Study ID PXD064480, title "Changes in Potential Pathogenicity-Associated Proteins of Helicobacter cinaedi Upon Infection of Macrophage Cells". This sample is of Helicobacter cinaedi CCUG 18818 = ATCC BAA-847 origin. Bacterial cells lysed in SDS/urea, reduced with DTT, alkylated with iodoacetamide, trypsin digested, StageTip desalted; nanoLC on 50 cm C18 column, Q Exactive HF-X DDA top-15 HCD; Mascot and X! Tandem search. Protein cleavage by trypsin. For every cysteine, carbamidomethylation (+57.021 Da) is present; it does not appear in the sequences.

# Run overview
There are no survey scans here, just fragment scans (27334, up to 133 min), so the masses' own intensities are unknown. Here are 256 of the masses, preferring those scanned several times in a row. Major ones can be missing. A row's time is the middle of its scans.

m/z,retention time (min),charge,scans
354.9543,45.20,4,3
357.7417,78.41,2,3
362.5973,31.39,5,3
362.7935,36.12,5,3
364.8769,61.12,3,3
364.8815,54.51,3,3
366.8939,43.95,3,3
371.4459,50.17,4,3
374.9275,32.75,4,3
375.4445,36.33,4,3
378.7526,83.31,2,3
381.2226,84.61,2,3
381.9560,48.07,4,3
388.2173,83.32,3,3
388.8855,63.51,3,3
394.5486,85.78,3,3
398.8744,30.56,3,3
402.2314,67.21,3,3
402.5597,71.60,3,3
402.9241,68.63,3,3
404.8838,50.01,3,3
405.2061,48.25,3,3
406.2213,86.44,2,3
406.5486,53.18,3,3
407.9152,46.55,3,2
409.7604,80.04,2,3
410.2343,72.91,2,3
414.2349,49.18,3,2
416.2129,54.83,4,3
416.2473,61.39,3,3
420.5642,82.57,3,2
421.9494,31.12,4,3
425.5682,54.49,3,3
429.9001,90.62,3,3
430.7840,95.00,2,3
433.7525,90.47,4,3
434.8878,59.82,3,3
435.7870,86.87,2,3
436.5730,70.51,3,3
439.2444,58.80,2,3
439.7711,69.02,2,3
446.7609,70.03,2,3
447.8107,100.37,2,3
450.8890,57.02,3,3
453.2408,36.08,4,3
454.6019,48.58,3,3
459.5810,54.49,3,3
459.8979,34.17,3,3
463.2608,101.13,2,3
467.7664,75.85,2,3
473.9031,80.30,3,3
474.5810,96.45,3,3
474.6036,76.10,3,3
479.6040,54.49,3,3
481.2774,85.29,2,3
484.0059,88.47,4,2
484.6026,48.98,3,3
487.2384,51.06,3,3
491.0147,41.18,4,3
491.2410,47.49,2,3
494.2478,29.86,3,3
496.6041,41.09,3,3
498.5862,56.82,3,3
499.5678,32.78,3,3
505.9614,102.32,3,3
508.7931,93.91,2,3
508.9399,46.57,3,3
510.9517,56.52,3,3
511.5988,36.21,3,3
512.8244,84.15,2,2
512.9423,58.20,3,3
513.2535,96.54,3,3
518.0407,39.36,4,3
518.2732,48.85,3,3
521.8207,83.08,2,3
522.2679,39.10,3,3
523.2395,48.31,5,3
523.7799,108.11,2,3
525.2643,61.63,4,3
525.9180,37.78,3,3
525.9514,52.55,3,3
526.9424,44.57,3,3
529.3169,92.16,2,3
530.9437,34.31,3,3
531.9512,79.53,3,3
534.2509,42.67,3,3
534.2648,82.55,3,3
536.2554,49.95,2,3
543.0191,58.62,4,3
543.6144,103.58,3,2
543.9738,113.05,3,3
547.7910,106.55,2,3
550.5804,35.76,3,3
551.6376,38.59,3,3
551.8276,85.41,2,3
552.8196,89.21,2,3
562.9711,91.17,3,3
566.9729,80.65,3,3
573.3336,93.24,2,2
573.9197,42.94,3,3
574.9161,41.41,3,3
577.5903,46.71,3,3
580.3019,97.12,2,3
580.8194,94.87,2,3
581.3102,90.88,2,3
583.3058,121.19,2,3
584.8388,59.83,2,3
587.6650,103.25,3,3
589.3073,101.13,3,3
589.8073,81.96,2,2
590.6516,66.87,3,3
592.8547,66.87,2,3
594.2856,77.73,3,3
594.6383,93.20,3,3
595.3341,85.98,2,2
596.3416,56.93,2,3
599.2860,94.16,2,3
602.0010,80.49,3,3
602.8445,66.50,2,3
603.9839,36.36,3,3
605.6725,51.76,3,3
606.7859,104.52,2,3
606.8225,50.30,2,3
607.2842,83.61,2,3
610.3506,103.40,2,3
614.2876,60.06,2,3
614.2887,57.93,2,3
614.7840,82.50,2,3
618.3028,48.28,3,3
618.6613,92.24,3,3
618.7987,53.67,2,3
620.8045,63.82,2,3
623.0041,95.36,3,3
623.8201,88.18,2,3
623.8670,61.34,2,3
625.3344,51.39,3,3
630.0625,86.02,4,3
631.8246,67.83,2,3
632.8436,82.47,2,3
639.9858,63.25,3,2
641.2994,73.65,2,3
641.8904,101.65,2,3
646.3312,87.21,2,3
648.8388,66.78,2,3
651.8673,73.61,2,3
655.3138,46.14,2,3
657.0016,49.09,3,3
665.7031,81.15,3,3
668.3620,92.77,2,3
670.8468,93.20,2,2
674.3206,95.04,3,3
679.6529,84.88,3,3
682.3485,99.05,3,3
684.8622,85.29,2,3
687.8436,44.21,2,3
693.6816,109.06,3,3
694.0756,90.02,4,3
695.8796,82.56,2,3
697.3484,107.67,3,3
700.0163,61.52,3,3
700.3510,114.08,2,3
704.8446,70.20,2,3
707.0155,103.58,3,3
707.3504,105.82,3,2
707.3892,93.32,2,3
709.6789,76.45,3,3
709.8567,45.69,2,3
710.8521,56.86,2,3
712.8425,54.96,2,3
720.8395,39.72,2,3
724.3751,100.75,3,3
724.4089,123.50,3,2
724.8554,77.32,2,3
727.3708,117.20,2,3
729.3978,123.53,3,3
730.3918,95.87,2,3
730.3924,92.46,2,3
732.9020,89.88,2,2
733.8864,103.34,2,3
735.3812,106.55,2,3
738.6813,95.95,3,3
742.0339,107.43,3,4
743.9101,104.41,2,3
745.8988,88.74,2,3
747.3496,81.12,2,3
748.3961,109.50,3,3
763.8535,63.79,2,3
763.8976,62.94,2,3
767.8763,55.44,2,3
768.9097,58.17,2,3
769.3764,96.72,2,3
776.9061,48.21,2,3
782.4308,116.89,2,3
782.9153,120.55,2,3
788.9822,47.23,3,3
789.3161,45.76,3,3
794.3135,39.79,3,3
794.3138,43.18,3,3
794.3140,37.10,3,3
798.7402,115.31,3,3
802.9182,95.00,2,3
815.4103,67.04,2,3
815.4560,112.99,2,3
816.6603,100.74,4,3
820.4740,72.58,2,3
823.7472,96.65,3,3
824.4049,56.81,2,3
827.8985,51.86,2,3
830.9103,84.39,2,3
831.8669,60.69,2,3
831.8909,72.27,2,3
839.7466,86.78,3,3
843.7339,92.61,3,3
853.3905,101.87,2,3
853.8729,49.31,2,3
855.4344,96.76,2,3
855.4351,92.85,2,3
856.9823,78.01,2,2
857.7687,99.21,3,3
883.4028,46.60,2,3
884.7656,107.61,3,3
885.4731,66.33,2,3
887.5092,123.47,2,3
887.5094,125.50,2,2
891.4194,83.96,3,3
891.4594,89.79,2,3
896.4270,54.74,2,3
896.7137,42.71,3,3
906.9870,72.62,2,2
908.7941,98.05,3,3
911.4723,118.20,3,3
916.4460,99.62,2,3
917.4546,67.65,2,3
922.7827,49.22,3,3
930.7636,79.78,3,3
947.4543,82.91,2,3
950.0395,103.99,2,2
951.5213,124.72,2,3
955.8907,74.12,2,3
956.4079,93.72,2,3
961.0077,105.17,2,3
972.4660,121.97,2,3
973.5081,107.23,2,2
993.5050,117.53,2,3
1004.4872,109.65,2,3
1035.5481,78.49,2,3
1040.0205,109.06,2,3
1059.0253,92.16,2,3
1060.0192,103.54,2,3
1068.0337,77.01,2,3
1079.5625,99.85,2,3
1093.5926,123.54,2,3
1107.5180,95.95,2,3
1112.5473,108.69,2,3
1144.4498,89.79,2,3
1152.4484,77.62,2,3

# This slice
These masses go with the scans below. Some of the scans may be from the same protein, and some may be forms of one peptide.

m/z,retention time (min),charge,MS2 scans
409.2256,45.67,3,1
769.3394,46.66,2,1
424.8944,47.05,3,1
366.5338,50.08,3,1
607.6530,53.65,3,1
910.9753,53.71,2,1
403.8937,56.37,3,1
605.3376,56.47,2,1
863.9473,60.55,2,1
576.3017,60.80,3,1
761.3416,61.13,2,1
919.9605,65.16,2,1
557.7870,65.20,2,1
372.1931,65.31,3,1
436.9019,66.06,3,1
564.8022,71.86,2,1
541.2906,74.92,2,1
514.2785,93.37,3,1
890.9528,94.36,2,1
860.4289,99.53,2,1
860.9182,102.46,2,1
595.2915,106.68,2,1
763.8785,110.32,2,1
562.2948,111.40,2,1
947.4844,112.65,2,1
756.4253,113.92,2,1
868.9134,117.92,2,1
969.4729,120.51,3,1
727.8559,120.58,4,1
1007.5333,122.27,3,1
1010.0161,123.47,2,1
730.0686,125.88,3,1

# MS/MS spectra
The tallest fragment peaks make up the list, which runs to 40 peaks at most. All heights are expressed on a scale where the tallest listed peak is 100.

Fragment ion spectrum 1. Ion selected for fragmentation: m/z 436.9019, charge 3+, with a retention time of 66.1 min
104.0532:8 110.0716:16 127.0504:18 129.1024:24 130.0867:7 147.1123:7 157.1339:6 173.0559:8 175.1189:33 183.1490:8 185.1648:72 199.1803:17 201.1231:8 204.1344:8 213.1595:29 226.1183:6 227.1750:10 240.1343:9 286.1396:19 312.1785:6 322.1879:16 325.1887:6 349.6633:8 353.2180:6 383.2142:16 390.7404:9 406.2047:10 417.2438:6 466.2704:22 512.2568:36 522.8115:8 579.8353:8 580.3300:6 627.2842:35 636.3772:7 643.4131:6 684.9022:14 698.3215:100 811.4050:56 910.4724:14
Fragment assignments: y1 175.1189; y2 312.1785; y3 383.2142; y4 512.2568; y5 627.2842; y6 698.3215; y6²⁺ 349.6633; y7 811.4050; y7²⁺ 406.2047; y8 910.4724; b2 173.0559; b3 286.1396; IV-CO internal 185.1648; II-CO internal 199.1803; IV internal 213.1595; II internal 227.1750; imm H 110.0716
Best candidate: GDIIVIADEAHR (0.99)
Protein: Type I restriction enzyme endonuclease subunit (hsdR, A0AAI8QI75)

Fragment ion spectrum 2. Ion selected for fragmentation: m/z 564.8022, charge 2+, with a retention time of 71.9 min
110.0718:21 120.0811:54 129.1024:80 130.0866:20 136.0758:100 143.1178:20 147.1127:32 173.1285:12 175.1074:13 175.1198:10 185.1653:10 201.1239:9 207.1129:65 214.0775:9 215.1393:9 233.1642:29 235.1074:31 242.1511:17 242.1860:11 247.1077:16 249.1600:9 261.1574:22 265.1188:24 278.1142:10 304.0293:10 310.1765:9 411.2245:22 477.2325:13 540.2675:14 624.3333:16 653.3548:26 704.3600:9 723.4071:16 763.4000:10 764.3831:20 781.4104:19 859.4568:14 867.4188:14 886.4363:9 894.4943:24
Fragment assignments: y1 147.1127; y2 310.1765; y3 411.2245; y4 540.2675; y5 653.3548; y6 781.4104; y7 894.4943; b2 235.1074; y1-H2O 129.1024; y1-NH3 130.0866; y6-H2O 763.4000; y6-NH3 764.3831; a2 207.1129; LQ internal 242.1511; TY-H2O internal 247.1077; TY internal 265.1188; imm Y 136.0758
Best candidate: AYLQIETYK (0.99)
Protein: Type I restriction enzyme endonuclease subunit (hsdR, A0AAI8QI75)

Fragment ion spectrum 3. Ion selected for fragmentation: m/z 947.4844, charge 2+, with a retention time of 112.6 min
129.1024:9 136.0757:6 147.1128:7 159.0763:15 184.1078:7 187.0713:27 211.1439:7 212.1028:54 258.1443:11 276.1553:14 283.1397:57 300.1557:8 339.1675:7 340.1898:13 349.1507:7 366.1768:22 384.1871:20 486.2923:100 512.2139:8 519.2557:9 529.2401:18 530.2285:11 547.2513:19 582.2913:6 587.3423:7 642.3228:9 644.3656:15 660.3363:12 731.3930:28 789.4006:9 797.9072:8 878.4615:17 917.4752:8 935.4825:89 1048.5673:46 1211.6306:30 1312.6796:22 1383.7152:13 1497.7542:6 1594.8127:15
Fragment assignments: y1 147.1128; y2 276.1553; y4 486.2923; y5 587.3423; y6 644.3656; y7 731.3930; y8 878.4615; y9 935.4825; y10 1048.5673; y11 1211.6306; y12 1312.6796; y13 1383.7152; y14 1497.7542; y15 1594.8127; y15²⁺ 797.9072; b2 187.0713; b3 300.1557; b6 582.2913; y1-H2O 129.1024; y2-H2O 258.1443; y9-H2O 917.4752; y15-NH3²⁺ 789.4006; a2 159.0763; PN-CO internal 184.1078; LP internal 211.1439; PN internal 212.1028; PNA internal 283.1397; GFSG internal 349.1507; PNAT internal 384.1871; PNATY internal 547.2513; PNATYI internal 660.3363; imm Y 136.0757
Best candidate: DALPNATYIGFSGTPLEK (0.99)
Protein: Type I restriction enzyme endonuclease subunit (hsdR, A0AAI8QI75)

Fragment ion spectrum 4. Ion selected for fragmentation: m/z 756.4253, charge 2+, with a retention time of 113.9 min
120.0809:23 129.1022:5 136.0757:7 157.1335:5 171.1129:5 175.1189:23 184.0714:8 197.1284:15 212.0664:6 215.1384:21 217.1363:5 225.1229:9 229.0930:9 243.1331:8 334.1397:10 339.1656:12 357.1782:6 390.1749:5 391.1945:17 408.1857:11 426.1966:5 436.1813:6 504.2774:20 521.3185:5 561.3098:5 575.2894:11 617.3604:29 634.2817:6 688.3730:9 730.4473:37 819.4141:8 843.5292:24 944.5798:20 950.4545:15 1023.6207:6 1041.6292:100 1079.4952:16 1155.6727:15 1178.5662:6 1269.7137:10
Fragment assignments: y1 175.1189; y3 391.1945; y4 504.2774; y5 617.3604; y6 730.4473; y7 843.5292; y8 944.5798; y9 1041.6292; y9²⁺ 521.3185; y10 1155.6727; y11 1269.7137; b2 243.1331; b3 357.1782; y9-H2O 1023.6207; b2-H2O 225.1229; b3-H2O 339.1656; a2 215.1384; NN internal 229.0930
Best candidate: ELNNPTLLLLTDR (0.99)
Protein: Type I restriction enzyme endonuclease subunit (hsdR, A0AAI8QI75)
Likely also present: DAFVEMMLSQNAR [z=2] - b3 334.1397; y5 575.2894; y6 688.3730; y7 819.4141; y8 950.4545; y9 1079.4952; y10 1178.5662

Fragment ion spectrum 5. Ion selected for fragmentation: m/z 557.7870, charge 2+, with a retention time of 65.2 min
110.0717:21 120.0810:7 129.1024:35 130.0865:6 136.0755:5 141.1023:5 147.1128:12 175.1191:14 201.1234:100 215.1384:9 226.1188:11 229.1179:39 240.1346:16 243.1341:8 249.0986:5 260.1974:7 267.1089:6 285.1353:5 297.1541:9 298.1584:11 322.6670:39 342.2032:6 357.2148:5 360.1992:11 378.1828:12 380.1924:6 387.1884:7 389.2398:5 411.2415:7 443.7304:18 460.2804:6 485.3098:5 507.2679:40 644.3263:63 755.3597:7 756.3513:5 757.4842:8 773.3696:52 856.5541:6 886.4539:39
Fragment assignments: y1 175.1191; y3 360.1992; y4 507.2679; y5 644.3263; y5²⁺ 322.6670; y6 773.3696; y6²⁺ 387.1884; y7 886.4539; y7²⁺ 443.7304; b2 229.1179; b3 342.2032; a2 201.1234; LE-CO internal 215.1384; LE internal 243.1341; EH-H2O internal 249.0986; EH internal 267.1089; HF internal 285.1353; LEH internal 380.1924; imm H 110.0717; imm F 120.0810
Best candidate: DILEHFNAR (0.99)
Protein: Type I restriction enzyme endonuclease subunit (hsdR, A0AAI8QI75)

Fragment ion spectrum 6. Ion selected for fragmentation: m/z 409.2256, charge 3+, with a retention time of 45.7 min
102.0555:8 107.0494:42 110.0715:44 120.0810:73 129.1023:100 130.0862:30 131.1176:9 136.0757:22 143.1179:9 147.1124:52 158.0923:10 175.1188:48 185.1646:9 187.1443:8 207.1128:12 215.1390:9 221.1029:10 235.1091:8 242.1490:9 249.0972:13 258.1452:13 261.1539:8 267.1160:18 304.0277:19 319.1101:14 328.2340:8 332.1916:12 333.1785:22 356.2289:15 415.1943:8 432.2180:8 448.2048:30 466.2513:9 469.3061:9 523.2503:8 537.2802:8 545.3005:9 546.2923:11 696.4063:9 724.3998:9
Fragment assignments: y1 147.1124; y4 523.2503; b4 356.2289; b5 469.3061; y1-H2O 129.1023; y1-NH3 130.0862; y2-NH3 258.1452; y5-CH4SO 546.2923; a4 328.2340; imm F 120.0810
Best candidate: KGGIIFSTM[Oxidation]QK (0.90)
Protein: Type I restriction enzyme endonuclease subunit (hsdR, A0AAI8QI75)

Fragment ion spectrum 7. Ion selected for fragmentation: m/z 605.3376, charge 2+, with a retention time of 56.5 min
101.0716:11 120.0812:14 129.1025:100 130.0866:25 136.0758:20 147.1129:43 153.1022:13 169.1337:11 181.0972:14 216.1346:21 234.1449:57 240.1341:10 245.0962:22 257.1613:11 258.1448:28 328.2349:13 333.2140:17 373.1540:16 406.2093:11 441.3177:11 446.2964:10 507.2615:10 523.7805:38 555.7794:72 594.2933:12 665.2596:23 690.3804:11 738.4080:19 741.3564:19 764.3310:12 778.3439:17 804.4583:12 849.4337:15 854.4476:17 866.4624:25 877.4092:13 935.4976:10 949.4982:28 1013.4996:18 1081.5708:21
Fragment assignments: y1 147.1129; y3 406.2093; y4 507.2615; y5 594.2933; y6 741.3564; y7 854.4476; y10 1081.5708; b8 804.4583; b9 935.4976; y1-H2O 129.1025; y1-NH3 130.0866; y2-H2O 257.1613; y2-NH3 258.1448; b10-NH3²⁺ 523.7805; imm Q 101.0716; imm F 120.0812
Best candidate: KGGIIFSTMQK (0.99)
Protein: Type I restriction enzyme endonuclease subunit (hsdR, A0AAI8QI75)
Likely also present: VPM[Oxidation]QYEIVSK [z=2] - y2 234.1449; y3 333.2140; y4 446.2964; y6 738.4080; b6 764.3310; y7 866.4624; b7 877.4092; y8 1013.4996

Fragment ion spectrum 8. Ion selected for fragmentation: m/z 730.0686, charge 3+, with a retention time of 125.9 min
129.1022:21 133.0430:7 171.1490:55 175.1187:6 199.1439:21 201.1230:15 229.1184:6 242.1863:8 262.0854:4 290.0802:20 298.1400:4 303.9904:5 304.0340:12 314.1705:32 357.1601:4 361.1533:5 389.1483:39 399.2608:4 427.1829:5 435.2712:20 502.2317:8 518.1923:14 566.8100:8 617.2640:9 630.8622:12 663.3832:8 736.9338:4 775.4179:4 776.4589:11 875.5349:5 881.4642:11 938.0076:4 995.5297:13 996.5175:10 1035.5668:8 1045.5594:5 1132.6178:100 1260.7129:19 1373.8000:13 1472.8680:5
Fragment assignments: y1 175.1187; y3 435.2712; y5 663.3832; y6 776.4589; y7 875.5349; y8 1035.5668; y9 1132.6178; y9²⁺ 566.8100; y10 1260.7129; y10²⁺ 630.8622; y11 1373.8000; y12 1472.8680; y12²⁺ 736.9338; y14²⁺ 881.4642; y15²⁺ 938.0076; y16²⁺ 995.5297; b2 199.1439; b3 314.1705; a2 171.1490; DI-CO internal 201.1230; DI internal 229.1184; LK internal 242.1863; CE-CO internal 262.0854; CE internal 290.0802; PCV internal 357.1601; DIC internal 389.1483; ICEV internal 502.2317; DICE internal 518.1923; imm C(cam) 133.0430
Best candidate: VVDICEVLKPCVLLDFLR (0.99)
Protein: Type I restriction enzyme endonuclease subunit (hsdR, A0AAI8QI75)

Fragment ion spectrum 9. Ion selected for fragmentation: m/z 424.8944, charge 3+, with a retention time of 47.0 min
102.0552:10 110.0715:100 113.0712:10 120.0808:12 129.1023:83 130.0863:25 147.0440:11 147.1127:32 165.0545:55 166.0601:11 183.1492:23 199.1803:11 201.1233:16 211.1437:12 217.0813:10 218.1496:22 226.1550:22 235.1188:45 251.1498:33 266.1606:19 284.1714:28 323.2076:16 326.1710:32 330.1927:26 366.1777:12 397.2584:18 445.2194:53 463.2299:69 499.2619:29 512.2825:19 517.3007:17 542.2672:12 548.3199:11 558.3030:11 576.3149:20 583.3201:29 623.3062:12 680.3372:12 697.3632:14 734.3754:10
Fragment assignments: y1 147.1127; y2 284.1714; y3 397.2584; y4 512.2825; y5 583.3201; y6 697.3632; b2 235.1188; b4 463.2299; b5 576.3149; y1-H2O 129.1023; y1-NH3 130.0863; y2-H2O 266.1606; y6-NH3 680.3372; b3-H2O 330.1927; b4-H2O 445.2194; b5-H2O 558.3030; a5 548.3199; PL-CO internal 183.1492; PL internal 211.1437; LH internal 251.1498; PLD internal 326.1710; DLH internal 366.1777; imm H 110.0715
Best candidate: HPLDINADLHK (0.99)
Protein: Type I restriction enzyme endonuclease subunit (hsdR, A0AAI8QI75)

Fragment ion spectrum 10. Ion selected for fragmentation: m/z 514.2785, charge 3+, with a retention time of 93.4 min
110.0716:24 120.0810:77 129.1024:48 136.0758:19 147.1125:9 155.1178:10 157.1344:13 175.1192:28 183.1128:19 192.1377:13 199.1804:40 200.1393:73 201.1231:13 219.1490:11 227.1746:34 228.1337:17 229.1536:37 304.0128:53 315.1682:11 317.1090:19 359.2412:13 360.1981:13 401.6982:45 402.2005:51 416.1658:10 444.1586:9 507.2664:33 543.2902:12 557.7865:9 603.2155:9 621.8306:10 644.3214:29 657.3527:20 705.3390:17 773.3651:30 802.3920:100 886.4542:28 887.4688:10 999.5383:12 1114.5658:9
Relative to scan 5, this peptide measures about 426.25 Da heavier. Shared peaks include that scan's y1, y3, y4, y5, y6 and y7.
Fragment assignments: y1 175.1192; y3 360.1981; y4 507.2664; y5 644.3214; y6 773.3651; y7 886.4542; y8 999.5383; y9 1114.5658; y9²⁺ 557.7865; y10²⁺ 621.8306; y11²⁺ 657.3527; b2 228.1337; a2 200.1393; AKD internal 315.1682; imm H 110.0716; imm F 120.0810
Best candidate: NIAKDILEHFNAR (0.99)
Protein: Type I restriction enzyme endonuclease subunit (hsdR, A0AAI8QI75)

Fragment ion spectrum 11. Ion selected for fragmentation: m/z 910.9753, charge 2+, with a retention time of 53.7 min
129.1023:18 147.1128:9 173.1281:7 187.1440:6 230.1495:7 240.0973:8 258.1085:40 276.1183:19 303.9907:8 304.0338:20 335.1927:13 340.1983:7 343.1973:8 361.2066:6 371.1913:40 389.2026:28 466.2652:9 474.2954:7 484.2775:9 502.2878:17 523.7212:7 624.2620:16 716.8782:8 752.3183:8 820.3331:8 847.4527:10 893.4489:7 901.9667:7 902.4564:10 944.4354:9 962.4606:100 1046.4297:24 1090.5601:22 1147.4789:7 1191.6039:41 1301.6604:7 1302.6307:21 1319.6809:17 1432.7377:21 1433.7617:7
Fragment assignments: y1 147.1128; y3 335.1927; y5 624.2620; y6 752.3183; y8 962.4606; y9 1090.5601; y10 1191.6039; y12 1432.7377; y12²⁺ 716.8782; b3 276.1183; b4 389.2026; b5 502.2878; y1-H2O 129.1023; y2-H2O 230.1495; y11-H2O 1301.6604; y11-NH3 1302.6307; b3-H2O 258.1085; b4-H2O 371.1913; b5-H2O 484.2775; a4 361.2066; a5 474.2954; parent-H2O²⁺ 901.9667; parent-NH3²⁺ 902.4564; LQT internal 343.1973
Best candidate: SSTLLQTKPLQCESTK (0.99)
Protein: Type I restriction enzyme endonuclease subunit (hsdR, A0AAI8QI75)

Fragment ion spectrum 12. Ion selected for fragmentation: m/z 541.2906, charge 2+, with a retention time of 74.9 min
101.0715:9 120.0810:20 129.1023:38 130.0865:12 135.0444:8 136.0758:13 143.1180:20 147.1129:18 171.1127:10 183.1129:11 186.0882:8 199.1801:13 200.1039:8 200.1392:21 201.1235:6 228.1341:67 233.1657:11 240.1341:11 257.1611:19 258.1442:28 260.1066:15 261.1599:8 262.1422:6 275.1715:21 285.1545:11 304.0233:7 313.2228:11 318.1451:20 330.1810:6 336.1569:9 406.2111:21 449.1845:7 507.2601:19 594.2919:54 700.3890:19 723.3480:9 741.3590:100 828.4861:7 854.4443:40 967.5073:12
Compared with scan 7, the neutral mass is about 128.09 Da lighter. The peaks in common include that scan's y1, y3, y4, y5, y6 and y7.
Fragment assignments: y1 147.1129; y2 275.1715; y3 406.2111; y4 507.2601; y5 594.2919; y6 741.3590; y7 854.4443; b3 228.1341; y1-H2O 129.1023; y1-NH3 130.0865; y2-H2O 257.1611; y2-NH3 258.1442; y6-H2O 723.3480; a3 200.1392; GI-CO internal 143.1180; GI internal 171.1127; IF-CO internal 233.1657; MQ internal 260.1066; IF internal 261.1599; FST-H2O internal 318.1451; FST internal 336.1569; imm Q 101.0715; imm F 120.0810
Best candidate: GGIIFSTMQK (0.99)
Protein: Type I restriction enzyme endonuclease subunit (hsdR, A0AAI8QI75)

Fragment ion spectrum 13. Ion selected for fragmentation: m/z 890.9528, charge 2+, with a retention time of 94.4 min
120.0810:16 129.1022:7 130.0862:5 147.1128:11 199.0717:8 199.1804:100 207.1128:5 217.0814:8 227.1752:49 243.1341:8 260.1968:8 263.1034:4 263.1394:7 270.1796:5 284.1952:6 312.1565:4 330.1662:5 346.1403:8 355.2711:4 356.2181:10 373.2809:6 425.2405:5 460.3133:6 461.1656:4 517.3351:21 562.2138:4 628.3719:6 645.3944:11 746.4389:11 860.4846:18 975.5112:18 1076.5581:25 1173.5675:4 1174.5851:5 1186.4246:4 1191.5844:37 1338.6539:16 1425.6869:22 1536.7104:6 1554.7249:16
Fragment assignments: y1 147.1128; y2 260.1968; y3 373.2809; y4 460.3133; y5 517.3351; y6 645.3944; y7 746.4389; y8 860.4846; y9 975.5112; y10 1076.5581; y11 1191.5844; y12 1338.6539; y13 1425.6869; y14 1554.7249; b2 227.1752; b3 356.2181; y1-H2O 129.1022; y1-NH3 130.0862; y3-H2O 355.2711; y6-NH3 628.3719; y11-H2O 1173.5675; y14-H2O 1536.7104; b4-H2O 425.2405; a2 199.1804; ES-H2O internal 199.0717; ES internal 217.0814; IE internal 243.1341; FD internal 263.1034; IES-H2O internal 312.1565; IES internal 330.1662; imm F 120.0810
Best candidate: LIESFDTDNTQGSLLK (0.99)
Protein: Type I restriction enzyme endonuclease subunit (hsdR, A0AAI8QI75)

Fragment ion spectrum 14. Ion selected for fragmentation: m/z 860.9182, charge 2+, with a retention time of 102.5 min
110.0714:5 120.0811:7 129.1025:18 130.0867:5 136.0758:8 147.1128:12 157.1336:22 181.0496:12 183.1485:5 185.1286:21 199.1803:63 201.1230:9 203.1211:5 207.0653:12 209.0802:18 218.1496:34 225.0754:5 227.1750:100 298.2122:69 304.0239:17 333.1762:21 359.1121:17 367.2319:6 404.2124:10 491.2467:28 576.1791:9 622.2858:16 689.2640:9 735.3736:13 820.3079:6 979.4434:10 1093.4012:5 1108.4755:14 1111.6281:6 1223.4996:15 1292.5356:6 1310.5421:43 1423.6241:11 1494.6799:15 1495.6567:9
Fragment assignments: y1 147.1128; y2 218.1496; y3 333.1762; y4 404.2124; y5 491.2467; y6 622.2858; y7 735.3736; y9 979.4434; y10 1108.4755; y11 1223.4996; y12 1310.5421; y13 1423.6241; b2 227.1750; b3 298.2122; y1-H2O 129.1025; y1-NH3 130.0867; y2-NH3 201.1230; y12-H2O 1292.5356; a2 199.1803; LA-CO internal 157.1336; LA internal 185.1286
Best candidate: ILALSDEEDLMSAN[Deamidated]AK (0.99)
Protein: Type I restriction enzyme endonuclease subunit (hsdR, A0AAI8QI75)

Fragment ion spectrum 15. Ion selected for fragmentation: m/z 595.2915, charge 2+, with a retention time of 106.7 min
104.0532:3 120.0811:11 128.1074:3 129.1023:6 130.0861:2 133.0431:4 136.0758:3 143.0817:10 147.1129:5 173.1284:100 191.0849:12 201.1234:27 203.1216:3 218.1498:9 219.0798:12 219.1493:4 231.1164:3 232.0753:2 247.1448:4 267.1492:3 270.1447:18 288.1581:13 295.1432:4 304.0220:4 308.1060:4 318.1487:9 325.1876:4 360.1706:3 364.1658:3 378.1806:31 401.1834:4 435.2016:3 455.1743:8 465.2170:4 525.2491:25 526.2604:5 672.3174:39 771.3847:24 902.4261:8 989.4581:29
Fragment assignments: y1 147.1129; y2 218.1498; y3 378.1806; y4 525.2491; y5 672.3174; y6 771.3847; y7 902.4261; y8 989.4581; b2 201.1234; b3 288.1581; y1-H2O 129.1023; y1-NH3 130.0861; y3-H2O 360.1706; b3-H2O 270.1447; b4-H2O 401.1834; a2 173.1284; SM-CO internal 191.0849; MV-CO internal 203.1216; SM internal 219.0798; VF-CO internal 219.1493; MV internal 231.1164; CA internal 232.0753; VF internal 247.1448; FF-CO internal 267.1492; FF internal 295.1432; FC internal 308.1060; SMV internal 318.1487; FFC internal 455.1743; SMVF internal 465.2170; imm M 104.0532; imm F 120.0811; imm C(cam) 133.0431
Best candidate: SLSMVFFCAK (0.99)
Protein: Type I restriction enzyme endonuclease subunit (hsdR, A0AAI8QI75)

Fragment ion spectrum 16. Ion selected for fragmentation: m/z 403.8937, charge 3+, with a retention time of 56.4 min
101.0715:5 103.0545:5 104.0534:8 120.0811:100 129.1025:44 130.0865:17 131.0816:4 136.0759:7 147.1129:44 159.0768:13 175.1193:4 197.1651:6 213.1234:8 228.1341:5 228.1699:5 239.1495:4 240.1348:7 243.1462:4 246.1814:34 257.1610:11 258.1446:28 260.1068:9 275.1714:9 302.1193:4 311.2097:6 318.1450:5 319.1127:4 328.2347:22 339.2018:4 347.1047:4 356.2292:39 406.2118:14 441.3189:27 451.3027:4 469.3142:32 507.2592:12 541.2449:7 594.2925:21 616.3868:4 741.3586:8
The same neutral mass as scan 7, in a different charge state and at about the same time. Recurring here: scan 7's y1, y3, y4, y5 and y6.
Fragment assignments: y1 147.1129; y2 275.1714; y3 406.2118; y4 507.2592; y5 594.2925; y6 741.3586; b3 243.1462; b4 356.2292; b5 469.3142; b6 616.3868; y1-H2O 129.1025; y1-NH3 130.0865; y2-H2O 257.1610; y2-NH3 258.1446; b4-NH3 339.2018; b5-H2O 451.3027; a4 328.2347; a5 441.3189; GGI internal 228.1341; MQ internal 260.1068; imm Q 101.0715; imm M 104.0534; imm F 120.0811
Best candidate: KGGIIFSTMQK (0.99)
Protein: Type I restriction enzyme endonuclease subunit (hsdR, A0AAI8QI75)

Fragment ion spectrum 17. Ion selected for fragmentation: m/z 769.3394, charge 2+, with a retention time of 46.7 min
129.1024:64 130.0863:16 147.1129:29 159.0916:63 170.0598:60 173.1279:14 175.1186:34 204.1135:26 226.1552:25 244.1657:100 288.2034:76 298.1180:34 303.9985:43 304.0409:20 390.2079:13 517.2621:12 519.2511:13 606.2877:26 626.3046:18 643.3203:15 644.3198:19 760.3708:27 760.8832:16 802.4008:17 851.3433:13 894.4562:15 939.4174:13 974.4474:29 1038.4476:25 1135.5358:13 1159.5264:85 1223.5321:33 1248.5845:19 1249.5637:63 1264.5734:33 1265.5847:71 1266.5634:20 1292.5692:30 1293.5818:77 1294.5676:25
Fragment assignments: y1 175.1186; y3 390.2079; y4 519.2511; y5 606.2877; y9 1038.4476; y11 1223.5321; y7-CH4SO 802.4008; y9-CH4SO 974.4474; y11-CH4SO 1159.5264; b2-NH3 298.1180; imm W 159.0916
Best candidate: WQGQGDM[Oxidation]LSENTR (0.99)
Protein: Type I restriction enzyme endonuclease subunit (hsdR, A0AAI8QI75)

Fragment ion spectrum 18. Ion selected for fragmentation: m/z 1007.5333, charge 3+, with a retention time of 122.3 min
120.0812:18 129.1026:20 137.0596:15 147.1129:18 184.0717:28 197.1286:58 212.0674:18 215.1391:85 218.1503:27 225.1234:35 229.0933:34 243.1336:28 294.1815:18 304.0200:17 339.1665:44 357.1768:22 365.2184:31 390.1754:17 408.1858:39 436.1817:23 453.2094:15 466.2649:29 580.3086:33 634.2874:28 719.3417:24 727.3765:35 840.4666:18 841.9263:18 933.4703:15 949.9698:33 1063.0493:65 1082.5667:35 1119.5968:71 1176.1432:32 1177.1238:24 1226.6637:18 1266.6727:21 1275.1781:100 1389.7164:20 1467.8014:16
Fragment assignments: y1 147.1129; y2 218.1503; y3 365.2184; y4 466.2649; y5 580.3086; y6 727.3765; y7 840.4666; y9 1082.5667; y14²⁺ 841.9263; y16²⁺ 949.9698; y18²⁺ 1063.0493; y19²⁺ 1119.5968; y20²⁺ 1176.1432; y21²⁺ 1226.6637; y22²⁺ 1275.1781; b2 243.1336; b3 357.1768; y1-H2O 129.1026; y22-NH3²⁺ 1266.6727; b2-H2O 225.1234; b3-H2O 339.1665; b4-H2O 453.2094; a2 215.1391; NN internal 229.0933; imm F 120.0812
Best candidate: ELNNPTLLLLTDRTDLDNQLFNTFAK selected as M+1 (0.99)
Protein: Type I restriction enzyme endonuclease subunit (hsdR, A0AAI8QI75)

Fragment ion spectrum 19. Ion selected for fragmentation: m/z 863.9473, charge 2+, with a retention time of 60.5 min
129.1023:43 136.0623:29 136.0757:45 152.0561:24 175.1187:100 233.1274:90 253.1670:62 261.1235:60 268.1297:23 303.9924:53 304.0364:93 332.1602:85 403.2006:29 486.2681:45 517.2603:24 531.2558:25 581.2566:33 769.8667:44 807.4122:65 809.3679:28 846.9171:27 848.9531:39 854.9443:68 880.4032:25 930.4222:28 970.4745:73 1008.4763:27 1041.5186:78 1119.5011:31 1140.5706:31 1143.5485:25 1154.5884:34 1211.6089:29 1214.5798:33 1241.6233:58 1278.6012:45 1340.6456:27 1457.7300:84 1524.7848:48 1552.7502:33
Fragment assignments: y1 175.1187; y7 807.4122; y8 970.4745; y9 1041.5186; y10 1154.5884; y11 1241.6233; y13 1457.7300; b4 486.2681; b10 1140.5706; b11 1211.6089; b14 1552.7502; b2-NH3 253.1670; a14 1524.7848; parent-H2O²⁺ 854.9443; imm Y 136.0757
Best candidate: LRSESLAYGYAQNVR (0.99)
Protein: Type I restriction enzyme endonuclease subunit (hsdR, A0AAI8QI75)

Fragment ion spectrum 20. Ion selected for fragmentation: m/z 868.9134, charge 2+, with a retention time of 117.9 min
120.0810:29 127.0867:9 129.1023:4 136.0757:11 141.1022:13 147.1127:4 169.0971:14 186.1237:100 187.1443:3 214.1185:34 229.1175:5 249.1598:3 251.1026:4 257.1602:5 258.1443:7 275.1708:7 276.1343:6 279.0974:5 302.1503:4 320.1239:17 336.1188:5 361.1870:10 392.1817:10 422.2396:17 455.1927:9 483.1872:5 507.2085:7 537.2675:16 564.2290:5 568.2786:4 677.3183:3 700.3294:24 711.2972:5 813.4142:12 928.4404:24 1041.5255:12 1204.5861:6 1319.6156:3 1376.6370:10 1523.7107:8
Fragment assignments: y1 147.1127; y2 275.1708; y3 422.2396; y4 537.2675; y5 700.3294; y6 813.4142; y7 928.4404; y8 1041.5255; y9 1204.5861; y10 1319.6156; y11 1376.6370; y12 1523.7107; b2 214.1185; b3 361.1870; y1-H2O 129.1023; y2-H2O 257.1602; y2-NH3 258.1443; a2 186.1237; ID internal 229.1175; DY-CO internal 251.1026; FQ internal 276.1343; DY internal 279.0974; FGD internal 320.1239; GDY internal 336.1188; DYI internal 392.1817; FGDY internal 483.1872; DYID internal 507.2085; imm F 120.0810; imm Y 136.0757
Best candidate: NVFGDYIDIYDFQK (0.99)
Protein: Type I restriction enzyme endonuclease subunit (hsdR, A0AAI8QI75)

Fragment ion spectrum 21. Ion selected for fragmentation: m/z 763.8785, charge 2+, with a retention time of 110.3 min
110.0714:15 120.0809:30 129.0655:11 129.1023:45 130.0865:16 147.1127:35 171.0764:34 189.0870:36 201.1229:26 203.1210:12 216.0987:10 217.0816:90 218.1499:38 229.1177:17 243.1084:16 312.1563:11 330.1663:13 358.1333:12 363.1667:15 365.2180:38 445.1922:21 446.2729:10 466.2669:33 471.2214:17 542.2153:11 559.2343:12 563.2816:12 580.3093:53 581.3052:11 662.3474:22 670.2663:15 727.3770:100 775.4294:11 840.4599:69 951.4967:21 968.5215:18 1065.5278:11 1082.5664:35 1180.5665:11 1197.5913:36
Fragment assignments: y1 147.1127; y2 218.1499; y3 365.2180; y4 466.2669; y5 580.3093; y6 727.3770; y7 840.4599; y8 968.5215; y9 1082.5664; y10 1197.5913; b2 217.0816; b3 330.1663; b4 445.1922; b5 559.2343; y1-H2O 129.1023; y1-NH3 130.0865; y2-NH3 201.1229; y5-NH3 563.2816; y8-NH3 951.4967; y9-NH3 1065.5278; y10-NH3 1180.5665; b3-H2O 312.1563; b6-NH3 670.2663; a2 189.0870; NT internal 216.0987; DL internal 229.1177; NQ internal 243.1084; DNQ internal 358.1333; FNT internal 363.1667; LDNQ internal 471.2214; imm F 120.0809
Best candidate: TDLDNQLFNTFAK (0.99)
Protein: Type I restriction enzyme endonuclease subunit (hsdR, A0AAI8QI75)

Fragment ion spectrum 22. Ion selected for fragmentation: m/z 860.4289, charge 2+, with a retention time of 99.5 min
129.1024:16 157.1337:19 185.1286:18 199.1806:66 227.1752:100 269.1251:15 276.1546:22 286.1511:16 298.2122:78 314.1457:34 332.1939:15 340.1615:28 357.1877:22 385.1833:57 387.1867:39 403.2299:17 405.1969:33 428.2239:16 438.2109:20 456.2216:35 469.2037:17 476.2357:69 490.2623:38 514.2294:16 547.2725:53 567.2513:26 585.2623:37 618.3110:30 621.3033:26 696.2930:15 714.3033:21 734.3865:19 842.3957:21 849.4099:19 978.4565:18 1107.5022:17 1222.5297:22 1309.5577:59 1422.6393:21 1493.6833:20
Against scan 14, this peptide measures about 0.98 Da lighter. Shared peaks include scan 14's b2 and b3. Moved by the same mass: that scan's y3 to 332.1939, y4 to 403.2299, y5 to 490.2623, y6 to 621.3033, y7 to 734.3865.
Fragment assignments: y3 332.1939; y4 403.2299; y5 490.2623; y6 621.3033; y7 734.3865; y8 849.4099; y9 978.4565; y10 1107.5022; y11 1222.5297; y12 1309.5577; y13 1422.6393; y14 1493.6833; b2 227.1752; b3 298.2122; y1-H2O 129.1024; a2 199.1806; LA-CO internal 157.1337; LA internal 185.1286; ALSD internal 387.1867
Best candidate: ILALSDEEDLMSANAK (0.99)
Protein: Type I restriction enzyme endonuclease subunit (hsdR, A0AAI8QI75)

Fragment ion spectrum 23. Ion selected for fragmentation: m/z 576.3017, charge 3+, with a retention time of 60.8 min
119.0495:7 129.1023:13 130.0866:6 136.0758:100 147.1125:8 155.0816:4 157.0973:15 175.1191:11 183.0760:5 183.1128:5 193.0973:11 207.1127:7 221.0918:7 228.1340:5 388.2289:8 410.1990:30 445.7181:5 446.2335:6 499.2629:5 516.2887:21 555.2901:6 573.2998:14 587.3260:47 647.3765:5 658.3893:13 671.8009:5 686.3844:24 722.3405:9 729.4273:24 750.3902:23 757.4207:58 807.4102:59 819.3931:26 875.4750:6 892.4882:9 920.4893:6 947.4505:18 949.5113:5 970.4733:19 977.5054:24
Same neutral mass as scan 19, at another charge and at about the same time. Recurring here: scan 19's y1, y7 and y8.
Fragment assignments: y1 175.1191; y3 388.2289; y4 516.2887; y5 587.3260; y6 750.3902; y7 807.4102; y8 970.4733; b5 573.2998; b6 686.3844; b7 757.4207; b8 920.4893; b9 977.5054; y4-NH3 499.2629; b5-H2O 555.2901; a6 658.3893; a7 729.4273; a8 892.4882; a9 949.5113; YG-CO internal 193.0973; YG internal 221.0918; imm Y 136.0758
Best candidate: LRSESLAYGYAQNVR (0.99)
Protein: Type I restriction enzyme endonuclease subunit (hsdR, A0AAI8QI75)

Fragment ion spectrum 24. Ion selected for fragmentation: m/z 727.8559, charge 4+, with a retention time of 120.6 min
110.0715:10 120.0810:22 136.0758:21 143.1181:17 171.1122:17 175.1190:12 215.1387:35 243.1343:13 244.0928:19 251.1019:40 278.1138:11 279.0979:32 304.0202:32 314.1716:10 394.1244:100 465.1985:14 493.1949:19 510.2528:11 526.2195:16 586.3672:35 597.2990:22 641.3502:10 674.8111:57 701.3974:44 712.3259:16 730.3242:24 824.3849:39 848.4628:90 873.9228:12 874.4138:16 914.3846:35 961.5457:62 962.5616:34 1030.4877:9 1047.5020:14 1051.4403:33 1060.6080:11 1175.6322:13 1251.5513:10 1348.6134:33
Fragment assignments: y1 175.1190; y5 597.2990; y6 712.3259; y8 914.3846; y9 1051.4403; y11 1251.5513; y12 1348.6134; y12²⁺ 674.8111; y15²⁺ 824.3849; y16²⁺ 873.9228; b2 243.1343; b3 314.1716; b6 641.3502; b9 1047.5020; y13-H2O²⁺ 730.3242; b5-H2O 510.2528; a2 215.1387; AV-CO internal 143.1181; AV internal 171.1122; NE internal 244.0928; DY-CO internal 251.1019; YN internal 278.1138; DY internal 279.0979; DDY internal 394.1244; imm H 110.0715; imm Y 136.0758
Best candidate: EIAVDLYNELVGLEPSLHSDDYTTGR selected as M+2 (0.80); else EIAVDLYN[Deamidated]ELVGLEPSLHSDDYTTGR selected as M+1 (0.20)
Protein: Type I restriction enzyme endonuclease subunit (hsdR, A0AAI8QI75)

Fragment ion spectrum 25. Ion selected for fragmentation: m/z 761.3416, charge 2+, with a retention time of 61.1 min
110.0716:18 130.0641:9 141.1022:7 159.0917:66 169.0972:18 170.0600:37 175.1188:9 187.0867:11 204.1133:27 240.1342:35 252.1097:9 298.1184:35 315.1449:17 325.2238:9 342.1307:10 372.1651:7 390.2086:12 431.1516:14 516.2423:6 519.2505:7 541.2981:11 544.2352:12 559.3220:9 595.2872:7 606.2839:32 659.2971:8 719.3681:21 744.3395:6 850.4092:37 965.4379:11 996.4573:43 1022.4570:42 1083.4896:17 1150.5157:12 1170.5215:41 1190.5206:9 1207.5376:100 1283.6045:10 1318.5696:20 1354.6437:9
Relative to scan 17, the neutral mass is about 16.00 Da lighter. The peaks in common include that scan's y1, y3, y4 and y5. Shifted by that mass: that scan's y9 to 1022.4570, y11 to 1207.5376.
Fragment assignments: y1 175.1188; y3 390.2086; y4 519.2505; y5 606.2839; y6 719.3681; y7 850.4092; y8 965.4379; y9 1022.4570; y10 1150.5157; y11 1207.5376; b2 315.1449; b3 372.1651; y11-NH3 1190.5206; y12-NH3 1318.5696; y12-H2O²⁺ 659.2971; b2-NH3 298.1184; imm W 159.0917
Best candidate: WQGQGDMLSENTR (0.99)
Protein: Type I restriction enzyme endonuclease subunit (hsdR, A0AAI8QI75)

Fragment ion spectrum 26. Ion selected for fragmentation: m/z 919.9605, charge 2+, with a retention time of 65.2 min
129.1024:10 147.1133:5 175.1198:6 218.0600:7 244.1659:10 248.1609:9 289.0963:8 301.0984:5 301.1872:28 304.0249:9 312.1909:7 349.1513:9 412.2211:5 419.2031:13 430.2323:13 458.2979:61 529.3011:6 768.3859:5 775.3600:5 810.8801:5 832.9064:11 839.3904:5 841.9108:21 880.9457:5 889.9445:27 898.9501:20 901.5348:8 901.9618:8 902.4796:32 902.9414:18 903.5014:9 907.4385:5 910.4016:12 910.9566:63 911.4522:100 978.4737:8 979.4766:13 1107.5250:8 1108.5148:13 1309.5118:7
Fragment assignments: y1 175.1198; y12²⁺ 768.3859; b3 419.2031; b13²⁺ 832.9064; parent-H2O²⁺ 910.9566; parent-NH3²⁺ 911.4522
Best candidate: FRDENERFELLSQR (0.60)
Protein: Type I restriction enzyme endonuclease subunit (hsdR, A0AAI8QI75), if the peptide is right

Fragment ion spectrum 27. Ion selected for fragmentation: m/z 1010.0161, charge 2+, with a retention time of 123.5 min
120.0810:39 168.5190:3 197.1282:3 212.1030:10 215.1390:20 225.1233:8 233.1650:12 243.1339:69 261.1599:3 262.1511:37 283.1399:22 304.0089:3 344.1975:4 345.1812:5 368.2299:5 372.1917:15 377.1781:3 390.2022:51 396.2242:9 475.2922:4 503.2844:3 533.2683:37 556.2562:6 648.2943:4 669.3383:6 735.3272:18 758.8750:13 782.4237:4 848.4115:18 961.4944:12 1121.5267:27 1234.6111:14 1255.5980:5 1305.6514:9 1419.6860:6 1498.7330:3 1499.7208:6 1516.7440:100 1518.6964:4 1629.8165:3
Fragment assignments: y2 262.1511; y3 377.1781; y5 533.2683; y6 648.2943; y7 735.3272; y8 848.4115; y9 961.4944; y10 1121.5267; y11 1234.6111; y12 1305.6514; y13 1419.6860; y14 1516.7440; y14²⁺ 758.8750; y15 1629.8165; b2 243.1339; b3 390.2022; b4 503.2844; y14-H2O 1498.7330; y14-NH3 1499.7208; b2-H2O 225.1233; b3-H2O 372.1917; a2 215.1390; a4 475.2922; PN internal 212.1030; LF-CO internal 233.1650; LF internal 261.1599; PNA internal 283.1399; IPNA internal 396.2242; PNALC internal 556.2562; PNALCI internal 669.3383; imm F 120.0810
Best candidate: ELFIPNALCIISDGVDSR (0.99)
Protein: Type I restriction enzyme endonuclease subunit (hsdR, A0AAI8QI75)

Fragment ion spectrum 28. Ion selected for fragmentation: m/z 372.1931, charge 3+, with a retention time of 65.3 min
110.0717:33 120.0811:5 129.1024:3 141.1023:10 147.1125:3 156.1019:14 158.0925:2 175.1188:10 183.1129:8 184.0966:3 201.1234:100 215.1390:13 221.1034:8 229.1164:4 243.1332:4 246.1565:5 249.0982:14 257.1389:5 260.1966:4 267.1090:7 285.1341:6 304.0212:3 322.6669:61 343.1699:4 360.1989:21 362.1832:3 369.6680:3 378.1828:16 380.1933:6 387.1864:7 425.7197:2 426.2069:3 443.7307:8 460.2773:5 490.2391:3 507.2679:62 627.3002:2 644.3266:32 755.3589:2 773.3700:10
The same neutral mass as scan 5, at another charge and at about the same time. Recurring here: that scan's y1, y3, y4, y5, y5²⁺, y6, y6²⁺ and y7²⁺.
Fragment assignments: y1 175.1188; y2 246.1565; y3 360.1989; y4 507.2679; y5 644.3266; y5²⁺ 322.6669; y6 773.3700; y6²⁺ 387.1864; y7²⁺ 443.7307; b2 229.1164; y1-NH3 158.0925; y3-NH3 343.1699; y4-NH3 490.2391; y5-NH3 627.3002; b7-H2O²⁺ 426.2069; a2 201.1234; LE-CO internal 215.1390; LE internal 243.1332; EH-H2O internal 249.0982; HF-CO internal 257.1389; EH internal 267.1090; HF internal 285.1341; LEH-H2O internal 362.1832; LEH internal 380.1933; imm H 110.0717; imm F 120.0811
Best candidate: DILEHFNAR (0.99)
Protein: Type I restriction enzyme endonuclease subunit (hsdR, A0AAI8QI75)

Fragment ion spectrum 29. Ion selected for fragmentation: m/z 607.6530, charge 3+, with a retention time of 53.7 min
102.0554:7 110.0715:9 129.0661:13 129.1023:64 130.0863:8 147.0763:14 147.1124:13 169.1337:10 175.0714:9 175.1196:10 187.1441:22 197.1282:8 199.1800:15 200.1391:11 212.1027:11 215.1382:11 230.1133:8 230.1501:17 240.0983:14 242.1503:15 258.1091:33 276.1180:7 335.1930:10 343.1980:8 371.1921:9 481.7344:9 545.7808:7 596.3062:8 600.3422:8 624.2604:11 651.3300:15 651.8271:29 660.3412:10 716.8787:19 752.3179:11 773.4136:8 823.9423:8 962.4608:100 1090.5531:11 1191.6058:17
Same neutral mass as scan 11, at another charge and at about the same time. Shared peaks include scan 11's y1, y3, y5, y6, y8, y9, y10 and y12²⁺.
Fragment assignments: y1 147.1124; y3 335.1930; y5 624.2604; y6 752.3179; y8 962.4608; y8²⁺ 481.7344; y9 1090.5531; y9²⁺ 545.7808; y10 1191.6058; y10²⁺ 596.3062; y11²⁺ 660.3412; y12²⁺ 716.8787; y13²⁺ 773.4136; y14²⁺ 823.9423; b2 175.0714; b3 276.1180; y1-H2O 129.1023; y1-NH3 130.0863; y2-H2O 230.1501; y11-H2O²⁺ 651.3300; y11-NH3²⁺ 651.8271; b3-H2O 258.1091; b4-H2O 371.1921; a2 147.0763; TL-CO internal 187.1441; TL-H2O internal 197.1282; QT-H2O internal 212.1027; TL internal 215.1382; QT internal 230.1133; LQ internal 242.1503; LQT internal 343.1980; imm E 102.0554
Best candidate: SSTLLQTKPLQCESTK (0.99)
Protein: Type I restriction enzyme endonuclease subunit (hsdR, A0AAI8QI75)

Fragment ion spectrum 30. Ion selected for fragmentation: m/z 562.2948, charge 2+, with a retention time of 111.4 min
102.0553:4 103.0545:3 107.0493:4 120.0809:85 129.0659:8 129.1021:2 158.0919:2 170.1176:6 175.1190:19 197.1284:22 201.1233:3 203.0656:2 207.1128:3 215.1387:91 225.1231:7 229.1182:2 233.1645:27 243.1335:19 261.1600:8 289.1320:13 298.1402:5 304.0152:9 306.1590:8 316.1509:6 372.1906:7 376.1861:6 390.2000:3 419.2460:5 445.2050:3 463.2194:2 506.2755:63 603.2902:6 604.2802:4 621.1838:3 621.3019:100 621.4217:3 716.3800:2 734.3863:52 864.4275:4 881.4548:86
Fragment assignments: y1 175.1190; y2 306.1590; y3 419.2460; y4 506.2755; y5 621.3019; y6 734.3863; y7 881.4548; b2 243.1335; b3 390.2000; y1-NH3 158.0919; y2-NH3 289.1320; y5-H2O 603.2902; y5-NH3 604.2802; y6-H2O 716.3800; y7-NH3 864.4275; b2-H2O 225.1231; b3-H2O 372.1906; a1 102.0553; a2 215.1387; SI internal 201.1233; DS internal 203.0656; LD internal 229.1182; IF-CO internal 233.1645; IF internal 261.1600; LDS-H2O internal 298.1402; LDS internal 316.1509; FLD internal 376.1861; FLDS internal 463.2194; imm F 120.0809
Best candidate: EIFLDSIMR (0.99)
Protein: Type I restriction enzyme endonuclease subunit (hsdR, A0AAI8QI75)

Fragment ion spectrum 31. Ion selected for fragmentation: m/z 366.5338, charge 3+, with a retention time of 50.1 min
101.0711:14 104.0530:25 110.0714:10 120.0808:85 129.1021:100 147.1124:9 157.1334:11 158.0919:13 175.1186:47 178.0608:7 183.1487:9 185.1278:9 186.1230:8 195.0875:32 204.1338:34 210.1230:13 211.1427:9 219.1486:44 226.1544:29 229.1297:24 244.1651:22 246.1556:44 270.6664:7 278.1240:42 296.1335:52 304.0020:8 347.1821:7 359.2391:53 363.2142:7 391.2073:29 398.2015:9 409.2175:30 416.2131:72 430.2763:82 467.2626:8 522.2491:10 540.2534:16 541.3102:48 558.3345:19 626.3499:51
Fragment assignments: y1 175.1186; y2 246.1556; y3 359.2391; y4 430.2763; y5 558.3345; b2 195.0875; b3 296.1335; b4 409.2175; b5 540.2534; y1-NH3 158.0919; y2-NH3 229.1297; y5-NH3 541.3102; b3-H2O 278.1240; b4-H2O 391.2073; b5-H2O 522.2491; AI-CO internal 157.1334; AI internal 185.1278; imm Q 101.0711; imm M 104.0530; imm H 110.0714
Best candidate: GHTLMQAIAR (0.99)
Protein: Type I restriction enzyme endonuclease subunit (hsdR, A0AAI8QI75)

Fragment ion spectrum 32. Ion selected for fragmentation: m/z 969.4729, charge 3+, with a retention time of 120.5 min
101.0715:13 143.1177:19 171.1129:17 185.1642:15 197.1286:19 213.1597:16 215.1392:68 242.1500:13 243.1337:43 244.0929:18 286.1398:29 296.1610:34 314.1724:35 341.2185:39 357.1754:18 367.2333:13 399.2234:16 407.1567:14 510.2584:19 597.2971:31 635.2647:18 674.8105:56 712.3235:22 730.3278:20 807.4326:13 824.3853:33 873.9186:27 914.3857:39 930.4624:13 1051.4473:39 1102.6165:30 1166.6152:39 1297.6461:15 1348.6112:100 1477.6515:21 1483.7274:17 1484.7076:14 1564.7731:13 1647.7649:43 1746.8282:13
Fragment assignments: y5 597.2971; y6 712.3235; y8 914.3857; y9 1051.4473; y12 1348.6112; y12²⁺ 674.8105; y13 1477.6515; y15 1647.7649; y15²⁺ 824.3853; y16 1746.8282; y16²⁺ 873.9186; y17²⁺ 930.4624; b2 243.1337; b3 314.1724; y13-H2O²⁺ 730.3278; b3-H2O 296.1610; b5-H2O 510.2584; a2 215.1392; AV-CO internal 143.1177; AV internal 171.1129; NE internal 244.0929; AVD internal 286.1398; NEL internal 357.1754; IAVD internal 399.2234; YNE internal 407.1567
Best candidate: EIAVDLYNELVGLEPSLHSDDYTTGR (0.90)
Protein: Type I restriction enzyme endonuclease subunit (hsdR, A0AAI8QI75)
Likely also present: VLQLGEMPYVTLADM[Oxidation]LK [z=2] - b2 213.1597; b3 341.2185; y7 807.4326; y10 1166.6152; y11 1297.6461; y13 1483.7274

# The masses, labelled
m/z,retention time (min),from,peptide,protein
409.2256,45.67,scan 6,KGGIIFSTM[Oxidation]QK,hsdR
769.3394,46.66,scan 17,WQGQGDM[Oxidation]LSENTR,hsdR
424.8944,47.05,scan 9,HPLDINADLHK,hsdR
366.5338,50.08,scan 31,GHTLMQAIAR,hsdR
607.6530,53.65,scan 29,SSTLLQTKPLQCESTK,hsdR
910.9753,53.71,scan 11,SSTLLQTKPLQCESTK,hsdR
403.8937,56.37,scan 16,KGGIIFSTMQK,hsdR
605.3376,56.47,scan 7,KGGIIFSTMQK,hsdR
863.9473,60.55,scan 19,LRSESLAYGYAQNVR,hsdR
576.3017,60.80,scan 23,LRSESLAYGYAQNVR,hsdR
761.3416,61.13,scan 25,WQGQGDMLSENTR,hsdR
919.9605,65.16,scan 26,FRDENERFELLSQR (uncertain),"hsdR, if the peptide is right"
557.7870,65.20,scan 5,DILEHFNAR,hsdR
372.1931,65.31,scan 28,DILEHFNAR,hsdR
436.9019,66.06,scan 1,GDIIVIADEAHR,hsdR
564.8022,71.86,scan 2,AYLQIETYK,hsdR
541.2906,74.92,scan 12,GGIIFSTMQK,hsdR
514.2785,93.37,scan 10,NIAKDILEHFNAR,hsdR
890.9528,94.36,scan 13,LIESFDTDNTQGSLLK,hsdR
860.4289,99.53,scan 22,ILALSDEEDLMSANAK,hsdR
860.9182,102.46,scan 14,ILALSDEEDLMSAN[Deamidated]AK,hsdR
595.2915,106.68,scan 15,SLSMVFFCAK,hsdR
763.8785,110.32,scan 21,TDLDNQLFNTFAK,hsdR
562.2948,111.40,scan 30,EIFLDSIMR,hsdR
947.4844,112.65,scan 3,DALPNATYIGFSGTPLEK,hsdR
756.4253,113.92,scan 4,ELNNPTLLLLTDR,hsdR
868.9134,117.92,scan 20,NVFGDYIDIYDFQK,hsdR
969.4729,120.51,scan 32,EIAVDLYNELVGLEPSLHSDDYTTGR,hsdR
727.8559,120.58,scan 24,EIAVDLYNELVGLEPSLHSDDYTTGR selected as M+2 (uncertain),hsdR
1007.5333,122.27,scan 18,ELNNPTLLLLTDRTDLDNQLFNTFAK selected as M+1,hsdR
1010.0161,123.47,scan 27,ELFIPNALCIISDGVDSR,hsdR
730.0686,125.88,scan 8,VVDICEVLKPCVLLDFLR,hsdR

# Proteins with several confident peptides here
- Scans 1, 2, 3, 4, 5, 6, 7, 8, 9, 10, 11, 12, 13, 14, 15, 16, 17, 18, 19, 20, 21, 22, 23, 24, 25, 27, 28, 29, 30, 31 and 32: 23 peptides of Type I restriction enzyme endonuclease subunit (hsdR, A0AAI8QI75). These scans cover residues 41-49, 77-92, 163-182, 187-204, 218-248, 314-323, 327-368, 378-388, 403-414, 423-455, 462-475, 503-518, 531-543, 559-584 and 652-661 of its 1025 residues. Scan 26 may belong here too.